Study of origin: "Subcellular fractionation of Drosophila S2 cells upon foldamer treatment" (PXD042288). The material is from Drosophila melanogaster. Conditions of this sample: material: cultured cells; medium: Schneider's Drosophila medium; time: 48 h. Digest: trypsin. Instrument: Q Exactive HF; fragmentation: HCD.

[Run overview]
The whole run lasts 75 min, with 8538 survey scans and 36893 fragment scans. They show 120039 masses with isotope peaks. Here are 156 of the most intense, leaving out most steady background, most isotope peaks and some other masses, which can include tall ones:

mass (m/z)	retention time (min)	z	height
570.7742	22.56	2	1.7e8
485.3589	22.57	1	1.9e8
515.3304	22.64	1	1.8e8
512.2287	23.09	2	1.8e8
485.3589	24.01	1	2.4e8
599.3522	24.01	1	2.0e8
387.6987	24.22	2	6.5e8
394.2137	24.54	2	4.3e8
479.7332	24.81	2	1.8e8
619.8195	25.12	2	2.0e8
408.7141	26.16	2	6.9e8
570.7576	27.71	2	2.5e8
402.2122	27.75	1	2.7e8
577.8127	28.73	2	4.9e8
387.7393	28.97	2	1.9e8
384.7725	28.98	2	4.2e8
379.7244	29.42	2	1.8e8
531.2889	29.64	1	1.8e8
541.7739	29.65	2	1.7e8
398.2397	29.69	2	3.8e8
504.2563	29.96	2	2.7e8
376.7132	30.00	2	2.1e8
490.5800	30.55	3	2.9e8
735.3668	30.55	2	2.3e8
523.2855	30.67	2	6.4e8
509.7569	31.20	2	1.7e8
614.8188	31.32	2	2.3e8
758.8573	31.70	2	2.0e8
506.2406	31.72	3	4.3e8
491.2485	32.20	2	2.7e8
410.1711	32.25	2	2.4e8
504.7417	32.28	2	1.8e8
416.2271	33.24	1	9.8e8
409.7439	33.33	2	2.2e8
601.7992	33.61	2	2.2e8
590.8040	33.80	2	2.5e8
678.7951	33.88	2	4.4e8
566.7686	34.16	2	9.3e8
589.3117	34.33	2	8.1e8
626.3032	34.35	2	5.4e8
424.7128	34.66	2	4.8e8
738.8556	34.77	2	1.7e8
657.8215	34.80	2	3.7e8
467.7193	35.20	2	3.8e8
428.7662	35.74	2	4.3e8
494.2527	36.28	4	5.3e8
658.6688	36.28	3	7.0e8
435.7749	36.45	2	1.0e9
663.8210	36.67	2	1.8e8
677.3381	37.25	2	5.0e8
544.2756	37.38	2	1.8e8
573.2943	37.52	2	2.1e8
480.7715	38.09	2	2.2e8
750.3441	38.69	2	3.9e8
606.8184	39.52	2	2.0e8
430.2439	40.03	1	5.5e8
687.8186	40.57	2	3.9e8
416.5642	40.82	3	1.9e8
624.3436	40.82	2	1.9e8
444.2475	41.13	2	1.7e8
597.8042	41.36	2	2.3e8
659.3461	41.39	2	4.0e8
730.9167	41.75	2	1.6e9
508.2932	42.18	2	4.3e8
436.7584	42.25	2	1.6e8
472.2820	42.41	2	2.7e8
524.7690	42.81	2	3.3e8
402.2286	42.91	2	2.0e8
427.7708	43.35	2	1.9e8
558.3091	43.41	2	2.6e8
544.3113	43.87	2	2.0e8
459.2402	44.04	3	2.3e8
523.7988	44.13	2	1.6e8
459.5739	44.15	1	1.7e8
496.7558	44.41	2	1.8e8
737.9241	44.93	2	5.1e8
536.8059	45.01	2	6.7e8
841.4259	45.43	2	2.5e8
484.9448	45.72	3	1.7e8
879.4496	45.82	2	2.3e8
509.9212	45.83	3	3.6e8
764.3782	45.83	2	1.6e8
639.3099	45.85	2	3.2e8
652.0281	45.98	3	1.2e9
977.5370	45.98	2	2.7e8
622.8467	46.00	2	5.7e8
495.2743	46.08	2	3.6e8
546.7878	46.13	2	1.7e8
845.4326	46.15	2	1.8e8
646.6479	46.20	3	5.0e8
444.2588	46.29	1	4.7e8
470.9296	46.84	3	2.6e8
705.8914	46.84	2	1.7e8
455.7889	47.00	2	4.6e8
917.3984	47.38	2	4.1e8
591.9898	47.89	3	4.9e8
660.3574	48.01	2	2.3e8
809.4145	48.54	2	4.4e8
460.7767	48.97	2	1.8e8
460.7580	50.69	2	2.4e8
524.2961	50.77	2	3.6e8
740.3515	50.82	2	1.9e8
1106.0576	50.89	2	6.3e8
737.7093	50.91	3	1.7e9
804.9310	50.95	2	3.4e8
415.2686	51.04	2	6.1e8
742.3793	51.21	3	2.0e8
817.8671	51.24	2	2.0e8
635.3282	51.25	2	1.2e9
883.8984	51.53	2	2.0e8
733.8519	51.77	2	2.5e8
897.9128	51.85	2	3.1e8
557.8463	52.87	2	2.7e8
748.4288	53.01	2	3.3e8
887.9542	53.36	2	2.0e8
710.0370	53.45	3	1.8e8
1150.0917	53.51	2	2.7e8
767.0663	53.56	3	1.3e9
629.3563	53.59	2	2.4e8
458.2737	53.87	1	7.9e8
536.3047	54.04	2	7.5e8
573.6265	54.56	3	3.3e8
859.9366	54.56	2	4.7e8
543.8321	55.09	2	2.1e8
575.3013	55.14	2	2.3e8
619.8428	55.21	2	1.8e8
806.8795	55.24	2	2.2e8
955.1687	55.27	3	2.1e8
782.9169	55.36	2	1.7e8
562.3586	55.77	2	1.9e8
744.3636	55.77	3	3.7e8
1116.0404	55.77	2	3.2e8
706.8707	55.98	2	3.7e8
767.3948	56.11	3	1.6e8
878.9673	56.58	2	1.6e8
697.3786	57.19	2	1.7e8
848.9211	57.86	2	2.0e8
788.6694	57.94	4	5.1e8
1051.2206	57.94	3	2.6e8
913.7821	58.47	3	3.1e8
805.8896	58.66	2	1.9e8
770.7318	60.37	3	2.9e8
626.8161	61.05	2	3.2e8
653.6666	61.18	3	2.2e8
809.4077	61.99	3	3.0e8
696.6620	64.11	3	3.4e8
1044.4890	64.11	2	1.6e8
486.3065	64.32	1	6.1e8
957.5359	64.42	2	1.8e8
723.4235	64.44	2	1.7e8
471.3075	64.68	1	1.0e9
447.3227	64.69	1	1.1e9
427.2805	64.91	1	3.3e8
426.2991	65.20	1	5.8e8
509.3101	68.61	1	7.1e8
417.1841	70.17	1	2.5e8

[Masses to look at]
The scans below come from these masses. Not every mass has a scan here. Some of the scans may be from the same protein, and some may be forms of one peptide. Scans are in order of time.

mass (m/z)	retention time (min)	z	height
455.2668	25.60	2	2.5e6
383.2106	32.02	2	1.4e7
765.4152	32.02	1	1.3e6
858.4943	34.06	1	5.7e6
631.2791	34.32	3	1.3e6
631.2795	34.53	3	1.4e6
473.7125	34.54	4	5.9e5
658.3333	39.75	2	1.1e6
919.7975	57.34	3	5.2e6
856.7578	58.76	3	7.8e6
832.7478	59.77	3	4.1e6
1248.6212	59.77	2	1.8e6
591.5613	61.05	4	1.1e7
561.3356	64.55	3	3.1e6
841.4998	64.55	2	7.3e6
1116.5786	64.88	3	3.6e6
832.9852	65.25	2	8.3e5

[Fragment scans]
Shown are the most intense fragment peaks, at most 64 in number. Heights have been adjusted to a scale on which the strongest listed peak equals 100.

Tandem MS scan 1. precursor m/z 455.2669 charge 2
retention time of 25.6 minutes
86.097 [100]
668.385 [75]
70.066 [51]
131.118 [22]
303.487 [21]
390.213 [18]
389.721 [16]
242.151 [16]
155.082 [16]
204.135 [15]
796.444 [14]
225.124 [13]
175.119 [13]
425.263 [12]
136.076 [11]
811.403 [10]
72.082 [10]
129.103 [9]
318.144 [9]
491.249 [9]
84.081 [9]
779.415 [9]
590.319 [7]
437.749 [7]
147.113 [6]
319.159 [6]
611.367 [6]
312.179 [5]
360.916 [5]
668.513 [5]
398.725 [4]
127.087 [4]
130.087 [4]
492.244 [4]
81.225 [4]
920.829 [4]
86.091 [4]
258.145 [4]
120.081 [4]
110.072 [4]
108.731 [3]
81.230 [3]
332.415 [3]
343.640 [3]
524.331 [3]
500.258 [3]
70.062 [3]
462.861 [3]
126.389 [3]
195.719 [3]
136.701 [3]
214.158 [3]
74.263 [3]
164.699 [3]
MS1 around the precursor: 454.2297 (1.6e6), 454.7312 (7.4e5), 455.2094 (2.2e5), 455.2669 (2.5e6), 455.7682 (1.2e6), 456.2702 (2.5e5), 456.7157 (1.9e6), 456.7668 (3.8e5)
Putative peptide: IQGSVLHR
P(correct): 99%
Runners-up: none
Protein: Leukotriene A(4) hydrolase (pepCG10602, Q9VJ39)
Peak labels: 72.082 Imm-V, 86.097 Imm-L/I, 110.072 Imm-H, 175.119 y1, 214.158 a2, 225.124 b2-NH3, 242.151 b2, 312.179 y2, 389.721 y7-H2O++, 390.213 y7-NH3++, 398.725 y7++, 425.263 y3, 524.331 y4, 611.367 y5, 668.385 y6, 779.415 y7-NH3, 796.444 y7

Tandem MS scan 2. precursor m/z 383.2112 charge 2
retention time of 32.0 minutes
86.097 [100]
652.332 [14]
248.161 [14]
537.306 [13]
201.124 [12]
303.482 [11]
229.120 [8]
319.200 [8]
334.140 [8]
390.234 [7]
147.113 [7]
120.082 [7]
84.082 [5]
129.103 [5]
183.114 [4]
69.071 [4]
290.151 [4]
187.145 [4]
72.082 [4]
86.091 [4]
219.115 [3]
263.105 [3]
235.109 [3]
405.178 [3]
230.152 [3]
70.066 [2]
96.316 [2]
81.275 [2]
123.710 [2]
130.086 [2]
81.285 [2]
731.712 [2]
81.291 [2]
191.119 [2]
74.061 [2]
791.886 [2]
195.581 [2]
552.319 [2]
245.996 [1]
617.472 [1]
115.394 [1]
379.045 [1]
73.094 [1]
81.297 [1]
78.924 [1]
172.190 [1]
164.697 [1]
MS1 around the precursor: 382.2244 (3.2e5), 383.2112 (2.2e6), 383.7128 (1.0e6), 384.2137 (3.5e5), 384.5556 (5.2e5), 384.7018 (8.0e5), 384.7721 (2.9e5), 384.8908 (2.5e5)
Putative peptide: IDFAATK
P(correct): 99%
Runners-up: none
Protein: Leukotriene A(4) hydrolase (pepCG10602, Q9VJ39)
Peak labels: 74.061 Imm-T, 84.082 Imm-K-NH3, 86.097 Imm-L/I, 120.082 Imm-F, 129.103 y1-H2O, 130.086 y1-NH3, 147.113 y1, 191.119 int. FA-CO, 201.124 a2, 219.115 int. FA, 229.120 b2, 230.152 y2-H2O, 235.109 int. DF-CO, 248.161 y2, 263.105 int. DF, 290.151 int. FAA, 319.200 y3, 334.140 int. DFA, 390.234 y4, 405.178 int. DFAA, 537.306 y5, 652.332 y6

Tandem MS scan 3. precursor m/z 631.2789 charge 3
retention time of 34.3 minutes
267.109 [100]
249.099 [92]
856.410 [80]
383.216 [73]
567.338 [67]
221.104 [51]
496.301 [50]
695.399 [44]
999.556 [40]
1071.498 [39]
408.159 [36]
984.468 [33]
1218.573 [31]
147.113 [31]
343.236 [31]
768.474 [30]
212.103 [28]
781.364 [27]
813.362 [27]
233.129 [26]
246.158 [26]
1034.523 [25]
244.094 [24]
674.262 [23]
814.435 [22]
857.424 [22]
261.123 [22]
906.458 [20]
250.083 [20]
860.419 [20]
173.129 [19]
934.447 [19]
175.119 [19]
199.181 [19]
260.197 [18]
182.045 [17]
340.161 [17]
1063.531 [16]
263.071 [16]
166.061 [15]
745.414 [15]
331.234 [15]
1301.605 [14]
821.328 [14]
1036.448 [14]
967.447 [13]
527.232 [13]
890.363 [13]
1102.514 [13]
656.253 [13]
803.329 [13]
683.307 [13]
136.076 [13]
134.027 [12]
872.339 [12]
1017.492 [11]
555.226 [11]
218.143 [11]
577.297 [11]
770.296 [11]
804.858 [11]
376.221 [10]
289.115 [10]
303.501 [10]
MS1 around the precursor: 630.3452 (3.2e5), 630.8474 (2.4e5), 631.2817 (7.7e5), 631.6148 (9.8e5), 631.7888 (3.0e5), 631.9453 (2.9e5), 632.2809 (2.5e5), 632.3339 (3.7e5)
Putative peptide: EHPYM[+15.9949]FSQC[+58.0055]QAIHAR
P(correct): 90%
Runners-up: none
Protein: Leukotriene A(4) hydrolase (pepCG10602, Q9VJ39)
Peak labels: 136.076 Imm-Y, 175.119 y1, 233.129 int. PY-CO, 246.158 y2, 249.099 b2-H2O, 261.123 int. PY, 267.109 b2, 383.216 y3, 408.159 int. PYM[+15.9949], 496.301 y4, 527.232 b4, 555.226 int. PYM[+15.9949]F, 567.338 y5, 656.253 b5-H2O, 674.262 b5, 683.307 y11++, 695.399 y6, 781.364 y13-CH4SO++, 803.329 b6-H2O, 804.858 y13-NH3++, 813.362 y13++, 821.328 b6, 856.410 y7, 967.447 y8-NH3, 984.468 y8, 1071.498 y9, 1218.573 y10, 1301.605 y11-CH4SO

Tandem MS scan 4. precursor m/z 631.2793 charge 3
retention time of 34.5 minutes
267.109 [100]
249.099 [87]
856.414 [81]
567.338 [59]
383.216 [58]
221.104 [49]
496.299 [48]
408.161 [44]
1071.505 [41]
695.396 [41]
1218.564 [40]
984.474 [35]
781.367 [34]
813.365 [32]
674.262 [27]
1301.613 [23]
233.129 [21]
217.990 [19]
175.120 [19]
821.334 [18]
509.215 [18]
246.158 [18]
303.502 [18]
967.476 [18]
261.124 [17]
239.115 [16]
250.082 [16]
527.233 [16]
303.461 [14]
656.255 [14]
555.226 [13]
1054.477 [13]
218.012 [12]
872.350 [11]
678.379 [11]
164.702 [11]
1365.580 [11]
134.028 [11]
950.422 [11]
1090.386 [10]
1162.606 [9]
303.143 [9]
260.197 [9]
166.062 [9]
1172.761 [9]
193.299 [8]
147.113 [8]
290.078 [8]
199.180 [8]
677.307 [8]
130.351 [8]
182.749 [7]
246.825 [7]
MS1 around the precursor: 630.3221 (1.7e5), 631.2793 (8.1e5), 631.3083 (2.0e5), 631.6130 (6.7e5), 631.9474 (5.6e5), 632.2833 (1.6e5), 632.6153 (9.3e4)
Same precursor as scan 3 and at about the same time. Shared peaks include scan 3's y4, y5, y6, y7, y8, y9, y10 and y13++.
Putative peptide: EHPYM[+15.9949]FSQC[+58.0055]QAIHAR
P(correct): 90%
Runners-up: none
Protein: Leukotriene A(4) hydrolase (pepCG10602, Q9VJ39)
Peak labels: 175.120 y1, 233.129 int. PY-CO, 239.115 a2, 246.158 y2, 249.099 b2-H2O, 261.124 int. PY, 267.109 b2, 383.216 y3, 408.161 int. PYM[+15.9949], 496.299 y4, 509.215 b4-H2O, 527.233 b4, 555.226 int. PYM[+15.9949]F, 567.338 y5, 656.255 b5-H2O, 674.262 b5, 678.379 y6-NH3, 695.396 y6, 781.367 y13-CH4SO++, 813.365 y13++, 821.334 b6, 856.414 y7, 984.474 y8, 1054.477 y9-NH3, 1071.505 y9, 1218.564 y10, 1301.613 y11-CH4SO

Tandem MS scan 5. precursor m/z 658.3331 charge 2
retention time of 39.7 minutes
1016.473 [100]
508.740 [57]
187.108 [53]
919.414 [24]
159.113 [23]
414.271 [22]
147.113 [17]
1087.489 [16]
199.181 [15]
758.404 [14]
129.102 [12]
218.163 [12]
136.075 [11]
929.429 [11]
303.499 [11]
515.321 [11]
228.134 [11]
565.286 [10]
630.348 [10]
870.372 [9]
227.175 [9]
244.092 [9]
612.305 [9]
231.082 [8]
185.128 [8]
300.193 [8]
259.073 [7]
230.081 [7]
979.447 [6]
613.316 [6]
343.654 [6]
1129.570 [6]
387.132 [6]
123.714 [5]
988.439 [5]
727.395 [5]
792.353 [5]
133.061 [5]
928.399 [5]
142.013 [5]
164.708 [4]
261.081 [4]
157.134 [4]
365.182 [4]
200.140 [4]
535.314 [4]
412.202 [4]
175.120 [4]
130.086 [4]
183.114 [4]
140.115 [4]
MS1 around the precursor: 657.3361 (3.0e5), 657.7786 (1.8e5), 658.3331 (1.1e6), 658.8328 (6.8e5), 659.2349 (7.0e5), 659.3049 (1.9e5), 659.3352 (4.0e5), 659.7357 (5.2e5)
Putative peptide: SVIPC[+58.0055]QDTPAVK
P(correct): 90%
Runners-up: none
Protein: Leukotriene A(4) hydrolase (pepCG10602, Q9VJ39)
Peak labels: 129.102 y1-H2O, 130.086 y1-NH3, 147.113 y1, 159.113 a2, 187.108 b2, 231.082 int. PC[+58.0055]-CO, 244.092 int. QD, 259.073 int. PC[+58.0055], 300.193 b3, 387.132 int. PC[+58.0055]Q, 414.271 y4, 508.740 y9++, 515.321 y5, 565.286 y10++, 613.316 y6-NH3, 630.348 y6, 758.404 y7, 919.414 y8, 1016.473 y9, 1129.570 y10

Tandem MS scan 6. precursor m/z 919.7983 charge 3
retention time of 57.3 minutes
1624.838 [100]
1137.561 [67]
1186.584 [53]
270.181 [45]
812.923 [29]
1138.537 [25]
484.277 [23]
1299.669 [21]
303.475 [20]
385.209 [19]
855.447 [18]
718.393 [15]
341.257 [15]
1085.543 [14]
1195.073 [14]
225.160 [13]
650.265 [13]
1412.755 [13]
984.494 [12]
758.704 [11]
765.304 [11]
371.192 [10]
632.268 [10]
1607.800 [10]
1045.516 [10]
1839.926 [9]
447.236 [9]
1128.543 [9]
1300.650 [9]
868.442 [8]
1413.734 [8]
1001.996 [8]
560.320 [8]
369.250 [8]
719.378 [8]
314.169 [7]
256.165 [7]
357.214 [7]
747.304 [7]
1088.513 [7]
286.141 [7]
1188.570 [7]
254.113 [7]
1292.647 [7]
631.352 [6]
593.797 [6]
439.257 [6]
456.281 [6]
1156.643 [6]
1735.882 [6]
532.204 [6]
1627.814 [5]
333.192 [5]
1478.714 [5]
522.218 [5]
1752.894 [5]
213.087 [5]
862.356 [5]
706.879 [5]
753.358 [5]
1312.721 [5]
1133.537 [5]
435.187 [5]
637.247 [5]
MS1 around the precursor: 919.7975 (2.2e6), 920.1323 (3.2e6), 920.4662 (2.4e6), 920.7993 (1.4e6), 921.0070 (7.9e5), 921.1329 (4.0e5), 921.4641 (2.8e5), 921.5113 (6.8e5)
Putative peptide: LGVVDPSSYSQPDLITTEHSALNWK
P(correct): 99%
Runners-up: none
Protein: Leukotriene A(4) hydrolase (pepCG10602, Q9VJ39)
Peak labels: 213.087 int. DP, 256.165 int. GVV, 270.181 b3, 314.169 int. VVD, 333.192 y2, 341.257 a4, 369.250 b4, 371.192 int. GVVD, 435.187 int. PSSY, 439.257 int. PDLI, 447.236 y3, 456.281 a5, 484.277 b5, 522.218 int. PSSYS, 560.320 y4, 593.797 y10++, 631.352 y5, 706.879 y12++, 718.393 y6, 812.923 y14++, 855.447 y7, 868.442 y15-NH3++, 984.494 y8, 1001.996 y17++, 1045.516 y18++, 1085.543 y9, 1128.543 y20-H2O++, 1133.537 b11, 1137.561 y20++, 1186.584 y10, 1195.073 y21++, 1299.669 y11, 1412.755 y12, 1607.800 y14-NH3, 1624.838 y14, 1735.882 y15-NH3, 1752.894 y15, 1839.926 y16

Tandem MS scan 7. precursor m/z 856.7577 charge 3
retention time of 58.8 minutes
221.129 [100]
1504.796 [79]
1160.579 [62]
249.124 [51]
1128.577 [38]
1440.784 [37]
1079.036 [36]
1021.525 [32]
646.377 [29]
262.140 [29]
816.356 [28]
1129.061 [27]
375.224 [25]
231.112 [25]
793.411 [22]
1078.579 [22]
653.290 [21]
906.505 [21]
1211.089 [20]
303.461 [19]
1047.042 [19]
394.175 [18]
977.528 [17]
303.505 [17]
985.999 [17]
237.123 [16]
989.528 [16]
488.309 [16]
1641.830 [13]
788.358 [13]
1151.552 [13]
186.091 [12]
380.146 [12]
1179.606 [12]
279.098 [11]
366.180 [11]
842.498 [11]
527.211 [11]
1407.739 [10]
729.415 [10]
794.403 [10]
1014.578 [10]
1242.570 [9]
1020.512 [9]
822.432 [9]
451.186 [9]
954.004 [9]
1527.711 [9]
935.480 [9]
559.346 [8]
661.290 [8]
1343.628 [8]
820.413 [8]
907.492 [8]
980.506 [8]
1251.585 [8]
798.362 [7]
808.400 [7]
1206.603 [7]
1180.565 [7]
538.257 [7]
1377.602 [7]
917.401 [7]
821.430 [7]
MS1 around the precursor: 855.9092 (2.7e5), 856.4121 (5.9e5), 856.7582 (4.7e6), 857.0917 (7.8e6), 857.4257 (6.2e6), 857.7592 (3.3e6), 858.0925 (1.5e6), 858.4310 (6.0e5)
Putative peptide: FTYDATVEHPSELTALM(ox)SALIDK
P(correct): 99%
Runners-up: none
Protein: Leukotriene A(4) hydrolase (pepCG10602, Q9VJ39)
Peak labels: 221.129 a2, 231.112 b2-H2O, 249.124 b2, 262.140 y2, 279.098 int. YD, 366.180 int. VEH, 375.224 y3, 380.146 int. TYD, 394.175 b3-H2O, 488.309 y4, 527.211 b4, 559.346 y5, 646.377 y6, 729.415 y7-CH4SO, 793.411 y7, 798.362 b7, 821.430 y15++, 842.498 y8-CH4SO, 906.505 y8, 935.480 y17++, 954.004 y18-CH4SO++, 977.528 y9, 985.999 y18++, 989.528 y19-CH4SO++, 1014.578 y10-CH4SO, 1021.525 y19++, 1047.042 y20-CH4SO++, 1078.579 y10, 1079.036 y20++, 1128.577 y21-CH4SO++, 1151.552 y21-H2O++, 1160.579 y21++, 1211.089 y22++, 1377.602 b12, 1407.739 y13, 1440.784 y14-CH4SO, 1504.796 y14, 1641.830 y15

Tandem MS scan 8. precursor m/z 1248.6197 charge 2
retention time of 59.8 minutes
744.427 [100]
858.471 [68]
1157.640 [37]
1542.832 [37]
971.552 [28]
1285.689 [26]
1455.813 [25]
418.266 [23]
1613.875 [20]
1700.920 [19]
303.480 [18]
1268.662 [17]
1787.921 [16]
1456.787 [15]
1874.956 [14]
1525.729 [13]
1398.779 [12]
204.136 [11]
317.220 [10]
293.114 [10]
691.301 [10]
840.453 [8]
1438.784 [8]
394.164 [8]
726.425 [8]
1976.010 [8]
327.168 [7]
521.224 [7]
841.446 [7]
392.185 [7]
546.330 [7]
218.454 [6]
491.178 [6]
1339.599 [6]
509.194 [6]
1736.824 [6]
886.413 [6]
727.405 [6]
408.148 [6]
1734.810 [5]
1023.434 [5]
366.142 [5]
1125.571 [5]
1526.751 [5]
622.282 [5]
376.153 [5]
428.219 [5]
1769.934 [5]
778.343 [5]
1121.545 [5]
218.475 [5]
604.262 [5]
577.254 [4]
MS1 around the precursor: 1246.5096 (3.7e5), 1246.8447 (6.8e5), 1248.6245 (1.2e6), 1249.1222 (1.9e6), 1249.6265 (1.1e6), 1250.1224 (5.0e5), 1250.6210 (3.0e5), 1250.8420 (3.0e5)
Putative peptide: IDYETSSSASGLQWLNPTQTLGK
P(correct): 99%
Runners-up: none
Protein: Leukotriene A(4) hydrolase (pepCG10602, Q9VJ39)
Peak labels: 204.136 y2, 293.114 int. YE, 317.220 y3, 327.168 int. PTQ, 376.153 int. YET-H2O, 392.185 b3, 394.164 int. YET, 418.266 y4, 509.194 int. DYET, 521.224 b4, 546.330 y5, 604.262 b5-H2O, 622.282 b5, 691.301 b6-H2O, 726.425 y7-H2O, 727.405 y7-NH3, 744.427 y7, 840.453 y8-H2O, 841.446 y8-NH3, 858.471 y8, 971.552 y9, 1023.434 b10-H2O, 1125.571 y21-H2O++, 1157.640 y10, 1268.662 y11-NH3, 1285.689 y11, 1339.599 b13, 1398.779 y12, 1438.784 y13-NH3, 1455.813 y13, 1542.832 y14, 1613.875 y15, 1700.920 y16, 1734.810 b16-H2O, 1769.934 y17-H2O, 1787.921 y17, 1874.956 y18, 1976.010 y19

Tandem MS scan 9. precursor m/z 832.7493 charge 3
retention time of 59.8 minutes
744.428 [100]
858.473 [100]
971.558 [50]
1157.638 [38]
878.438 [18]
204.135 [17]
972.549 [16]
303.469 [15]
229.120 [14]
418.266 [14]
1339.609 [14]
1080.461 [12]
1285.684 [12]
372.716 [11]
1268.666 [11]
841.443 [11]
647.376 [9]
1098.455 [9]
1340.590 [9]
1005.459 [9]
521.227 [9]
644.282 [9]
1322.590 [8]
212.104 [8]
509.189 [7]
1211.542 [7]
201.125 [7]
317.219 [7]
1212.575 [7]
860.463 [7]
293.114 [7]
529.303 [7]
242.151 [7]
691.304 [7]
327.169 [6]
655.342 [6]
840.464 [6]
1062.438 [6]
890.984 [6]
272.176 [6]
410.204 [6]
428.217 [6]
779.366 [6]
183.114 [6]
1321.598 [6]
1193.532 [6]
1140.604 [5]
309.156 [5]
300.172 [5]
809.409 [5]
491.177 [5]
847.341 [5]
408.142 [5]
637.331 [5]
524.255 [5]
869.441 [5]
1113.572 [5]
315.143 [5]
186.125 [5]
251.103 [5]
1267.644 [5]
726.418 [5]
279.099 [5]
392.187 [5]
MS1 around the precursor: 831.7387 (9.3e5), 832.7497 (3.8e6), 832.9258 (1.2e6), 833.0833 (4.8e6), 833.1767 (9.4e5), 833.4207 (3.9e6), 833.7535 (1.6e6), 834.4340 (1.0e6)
Same neutral mass as scan 8, in a different charge state and at about the same time. The peaks in common include that scan's y2, y3, y4, y7, y8, y9, y10 and y11.
Putative peptide: IDYETSSSASGLQWLNPTQTLGK
P(correct): 99%
Runners-up: none
Protein: Leukotriene A(4) hydrolase (pepCG10602, Q9VJ39)
Peak labels: 186.125 y2-H2O, 201.125 a2, 204.135 y2, 212.104 int. NP, 229.120 b2, 242.151 int. LQ, 251.103 int. DY-CO, 272.176 int. WL-CO, 279.099 int. DY, 293.114 int. YE, 300.172 int. WL, 309.156 int. PTQ-H2O, 317.219 y3, 327.169 int. PTQ, 372.716 y7++, 392.187 b3, 408.142 int. DYE, 418.266 y4, 428.217 int. PTQT, 509.189 int. DYET, 521.227 b4, 529.303 y5-NH3, 647.376 y6, 691.304 b6-H2O, 726.418 y7-H2O, 744.428 y7, 840.464 y8-H2O, 841.443 y8-NH3, 858.473 y8, 971.558 y9, 1080.461 b11-H2O, 1098.455 b11, 1140.604 y10-NH3, 1157.638 y10, 1193.532 b12-H2O, 1211.542 b12, 1268.666 y11-NH3, 1285.684 y11, 1321.598 b13-H2O, 1322.590 b13-NH3, 1339.609 b13

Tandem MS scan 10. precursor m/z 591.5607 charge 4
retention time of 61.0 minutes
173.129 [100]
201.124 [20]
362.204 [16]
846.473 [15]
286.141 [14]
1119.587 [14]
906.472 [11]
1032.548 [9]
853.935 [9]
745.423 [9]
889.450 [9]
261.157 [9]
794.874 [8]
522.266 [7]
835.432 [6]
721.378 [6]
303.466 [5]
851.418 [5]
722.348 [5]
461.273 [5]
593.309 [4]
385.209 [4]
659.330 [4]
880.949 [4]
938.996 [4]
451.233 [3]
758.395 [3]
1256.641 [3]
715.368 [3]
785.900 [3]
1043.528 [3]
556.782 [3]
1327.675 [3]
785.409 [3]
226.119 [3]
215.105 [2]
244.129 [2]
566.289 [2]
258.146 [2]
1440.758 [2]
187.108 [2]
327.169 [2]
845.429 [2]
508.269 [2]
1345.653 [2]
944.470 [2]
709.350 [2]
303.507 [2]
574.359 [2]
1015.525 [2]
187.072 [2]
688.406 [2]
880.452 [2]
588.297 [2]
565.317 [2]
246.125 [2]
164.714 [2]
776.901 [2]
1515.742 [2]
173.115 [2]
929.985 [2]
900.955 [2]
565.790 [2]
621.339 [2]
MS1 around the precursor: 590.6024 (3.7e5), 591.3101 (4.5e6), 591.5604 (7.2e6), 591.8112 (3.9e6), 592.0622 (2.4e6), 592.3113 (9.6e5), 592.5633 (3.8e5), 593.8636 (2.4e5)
Putative peptide: SLADVVAHEIAHSWTGNLVTNK isolated at M+1
P(correct): 99%
Runners-up: none
Protein: Leukotriene A(4) hydrolase (pepCG10602, Q9VJ39)
Peak labels: 173.129 a2, 187.072 int. AD, 187.108 int. DV-CO, 201.124 b2, 215.105 int. DV, 244.129 y2-NH3, 261.157 y2, 286.141 int. ADV, 362.204 y3, 385.209 int. ADVV, 451.233 int. AHEI, 461.273 y4, 508.269 y9-NH3++, 574.359 y5, 593.309 y16+++, 688.406 y6, 721.378 y20+++, 745.423 y7, 776.901 y14-NH3++, 785.409 y14++, 845.429 y15-NH3++, 846.473 y8, 853.935 y15++, 880.452 y16-H2O++, 880.949 y16-NH3++, 889.450 y16++, 929.985 y17-H2O++, 938.996 y17++, 1015.525 y9-NH3, 1032.548 y9, 1119.587 y10, 1256.641 y11, 1327.675 y12, 1440.758 y13

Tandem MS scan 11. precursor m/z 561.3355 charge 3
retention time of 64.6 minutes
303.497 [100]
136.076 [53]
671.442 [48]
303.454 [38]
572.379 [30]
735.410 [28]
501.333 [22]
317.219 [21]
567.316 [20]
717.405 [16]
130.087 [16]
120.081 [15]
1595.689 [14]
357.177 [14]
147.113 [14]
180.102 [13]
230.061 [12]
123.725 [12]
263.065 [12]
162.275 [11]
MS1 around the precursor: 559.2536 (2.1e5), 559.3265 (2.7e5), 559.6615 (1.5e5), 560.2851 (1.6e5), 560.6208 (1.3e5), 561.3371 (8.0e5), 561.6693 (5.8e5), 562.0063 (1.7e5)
Putative peptide: QEVPIPAYLVAIAIGK
P(correct): 99%
Runners-up: none
Protein: Leukotriene A(4) hydrolase (pepCG10602, Q9VJ39)
Peak labels: 130.087 y1-NH3, 136.076 Imm-Y, 147.113 y1, 317.219 y3, 357.177 b3, 501.333 y5, 567.316 b5, 572.379 y6, 671.442 y7, 717.405 b7-H2O, 735.410 b7

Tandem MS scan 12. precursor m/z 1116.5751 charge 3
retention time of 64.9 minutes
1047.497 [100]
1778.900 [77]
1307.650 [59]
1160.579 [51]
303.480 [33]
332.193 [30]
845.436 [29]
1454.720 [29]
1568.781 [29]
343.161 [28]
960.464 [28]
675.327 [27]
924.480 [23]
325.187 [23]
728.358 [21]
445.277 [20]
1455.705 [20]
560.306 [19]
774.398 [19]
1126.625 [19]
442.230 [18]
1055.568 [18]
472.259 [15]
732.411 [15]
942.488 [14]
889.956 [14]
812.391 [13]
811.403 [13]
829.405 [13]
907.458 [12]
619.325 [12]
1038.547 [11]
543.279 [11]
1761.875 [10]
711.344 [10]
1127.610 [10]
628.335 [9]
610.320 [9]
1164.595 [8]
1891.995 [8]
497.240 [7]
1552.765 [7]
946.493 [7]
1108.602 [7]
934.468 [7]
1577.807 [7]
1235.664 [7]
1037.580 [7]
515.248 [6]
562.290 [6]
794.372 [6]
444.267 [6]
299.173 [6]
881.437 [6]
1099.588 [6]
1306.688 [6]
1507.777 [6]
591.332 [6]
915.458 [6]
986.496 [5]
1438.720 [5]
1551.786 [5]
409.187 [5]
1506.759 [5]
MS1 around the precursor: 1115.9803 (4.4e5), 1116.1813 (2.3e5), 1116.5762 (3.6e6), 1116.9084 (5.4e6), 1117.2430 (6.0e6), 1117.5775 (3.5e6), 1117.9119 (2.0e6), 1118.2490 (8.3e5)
Putative peptide: DINVTNATLLAGGSELPINFFISDAVDDIGQK
P(correct): 99%
Runners-up: none
Protein: Leukotriene A(4) hydrolase (pepCG10602, Q9VJ39)
Peak labels: 299.173 int. IGQ, 325.187 int. PIN, 332.193 y3, 343.161 b3, 409.187 int. NFF, 442.230 b4, 445.277 y4, 472.259 int. PINF, 515.248 y10-H2O++, 543.279 b5, 560.306 y5, 619.325 int. PINFF, 675.327 y6, 728.358 b7, 732.411 int. PINFFI, 774.398 y7, 811.403 b8-H2O, 829.405 b8, 845.436 y8, 881.437 y16-NH3++, 889.956 y16++, 924.480 b9-H2O, 942.488 b9, 946.493 y17++, 960.464 y9, 1038.547 b10-NH3, 1047.497 y10, 1055.568 b10, 1108.602 b11-H2O, 1160.579 y11, 1307.650 y12, 1438.720 b15-H2O, 1454.720 y13, 1761.875 y16-NH3, 1778.900 y16, 1891.995 y17

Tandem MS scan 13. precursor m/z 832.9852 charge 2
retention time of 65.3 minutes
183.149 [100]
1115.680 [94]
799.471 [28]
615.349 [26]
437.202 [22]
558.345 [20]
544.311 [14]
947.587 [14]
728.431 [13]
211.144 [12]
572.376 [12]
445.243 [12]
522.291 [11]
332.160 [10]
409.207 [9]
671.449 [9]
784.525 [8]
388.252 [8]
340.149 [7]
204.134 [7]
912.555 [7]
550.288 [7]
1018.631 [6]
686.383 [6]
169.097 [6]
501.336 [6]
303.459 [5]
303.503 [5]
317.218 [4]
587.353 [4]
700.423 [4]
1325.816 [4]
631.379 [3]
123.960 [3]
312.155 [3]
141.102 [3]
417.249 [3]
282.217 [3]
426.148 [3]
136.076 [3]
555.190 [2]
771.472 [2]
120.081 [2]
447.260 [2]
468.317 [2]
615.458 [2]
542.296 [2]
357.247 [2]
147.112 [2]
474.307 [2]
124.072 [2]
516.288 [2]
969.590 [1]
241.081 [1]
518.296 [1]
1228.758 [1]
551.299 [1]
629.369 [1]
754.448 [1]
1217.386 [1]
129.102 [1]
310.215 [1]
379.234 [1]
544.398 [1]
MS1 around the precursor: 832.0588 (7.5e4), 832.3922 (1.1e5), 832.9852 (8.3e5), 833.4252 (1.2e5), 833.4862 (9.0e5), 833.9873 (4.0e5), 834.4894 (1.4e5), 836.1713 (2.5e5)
Relative to scan 11, the neutral mass is about 17.03 Da lighter. Shared peaks include that scan's y1, y3, y5, y6 and y7. Moved by the same mass: that scan's b3 to 340.149, b5 to 550.288.
Putative peptide: (pyro)-QEVPIPAYLVAIAIGK
P(correct): 99%
Runners-up: none
Protein: Leukotriene A(4) hydrolase (pepCG10602, Q9VJ39)
Peak labels: 129.102 y1-H2O, 136.076 Imm-Y, 141.102 int. PA-CO, 147.112 y1, 169.097 int. PA, 183.149 int. PI-CO, 204.134 y2, 211.144 int. PI, 241.081 b2, 312.155 a3, 317.218 y3, 332.160 int. PAY, 340.149 b3, 379.234 int. PIPA, 388.252 y4, 409.207 a4, 437.202 b4, 445.243 int. IPAY, 447.260 int. AYLV, 474.307 y9++, 501.336 y5, 522.291 a5, 542.296 int. PIPAY, 544.311 int. PAYLV, 550.288 b5, 558.345 y11++, 572.376 y6, 615.349 int. PAYLVA, 671.449 y7, 784.525 y8, 947.587 y9, 1018.631 y10, 1115.680 y11, 1228.758 y12, 1325.816 y13

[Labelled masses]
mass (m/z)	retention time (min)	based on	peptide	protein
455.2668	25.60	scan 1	IQGSVLHR	Leukotriene A(4) hydrolase (Q9VJ39)
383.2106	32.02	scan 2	IDFAATK	Leukotriene A(4) hydrolase (Q9VJ39)
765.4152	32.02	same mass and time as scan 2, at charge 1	IDFAATK	Leukotriene A(4) hydrolase (Q9VJ39)
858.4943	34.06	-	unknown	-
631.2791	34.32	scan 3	EHPYM[+15.9949]FSQC[+58.0055]QAIHAR	Leukotriene A(4) hydrolase (Q9VJ39)
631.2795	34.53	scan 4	EHPYM[+15.9949]FSQC[+58.0055]QAIHAR	Leukotriene A(4) hydrolase (Q9VJ39)
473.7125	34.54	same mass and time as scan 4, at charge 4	EHPYM[+15.9949]FSQC[+58.0055]QAIHAR	Leukotriene A(4) hydrolase (Q9VJ39)
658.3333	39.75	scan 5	SVIPC[+58.0055]QDTPAVK	Leukotriene A(4) hydrolase (Q9VJ39)
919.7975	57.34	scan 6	LGVVDPSSYSQPDLITTEHSALNWK	Leukotriene A(4) hydrolase (Q9VJ39)
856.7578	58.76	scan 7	FTYDATVEHPSELTALM(ox)SALIDK	Leukotriene A(4) hydrolase (Q9VJ39)
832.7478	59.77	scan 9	IDYETSSSASGLQWLNPTQTLGK	Leukotriene A(4) hydrolase (Q9VJ39)
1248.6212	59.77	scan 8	IDYETSSSASGLQWLNPTQTLGK	Leukotriene A(4) hydrolase (Q9VJ39)
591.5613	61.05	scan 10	SLADVVAHEIAHSWTGNLVTNK isolated at M+1	Leukotriene A(4) hydrolase (Q9VJ39)
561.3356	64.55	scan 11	QEVPIPAYLVAIAIGK	Leukotriene A(4) hydrolase (Q9VJ39)
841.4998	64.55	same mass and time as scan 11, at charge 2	QEVPIPAYLVAIAIGK	Leukotriene A(4) hydrolase (Q9VJ39)
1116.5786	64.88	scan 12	DINVTNATLLAGGSELPINFFISDAVDDIGQK	Leukotriene A(4) hydrolase (Q9VJ39)
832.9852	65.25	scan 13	(pyro)-QEVPIPAYLVAIAIGK	Leukotriene A(4) hydrolase (Q9VJ39)

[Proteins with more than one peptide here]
- Scans 1, 2, 3, 4, 5, 6, 7, 8, 9, 10, 11, 12 and 13: 10 peptides of Leukotriene A(4) hydrolase (pepCG10602, Q9VJ39). These scans cover residues 75-114, 131-162, 180-252, 262-277 and 357-378 of its 684 residues.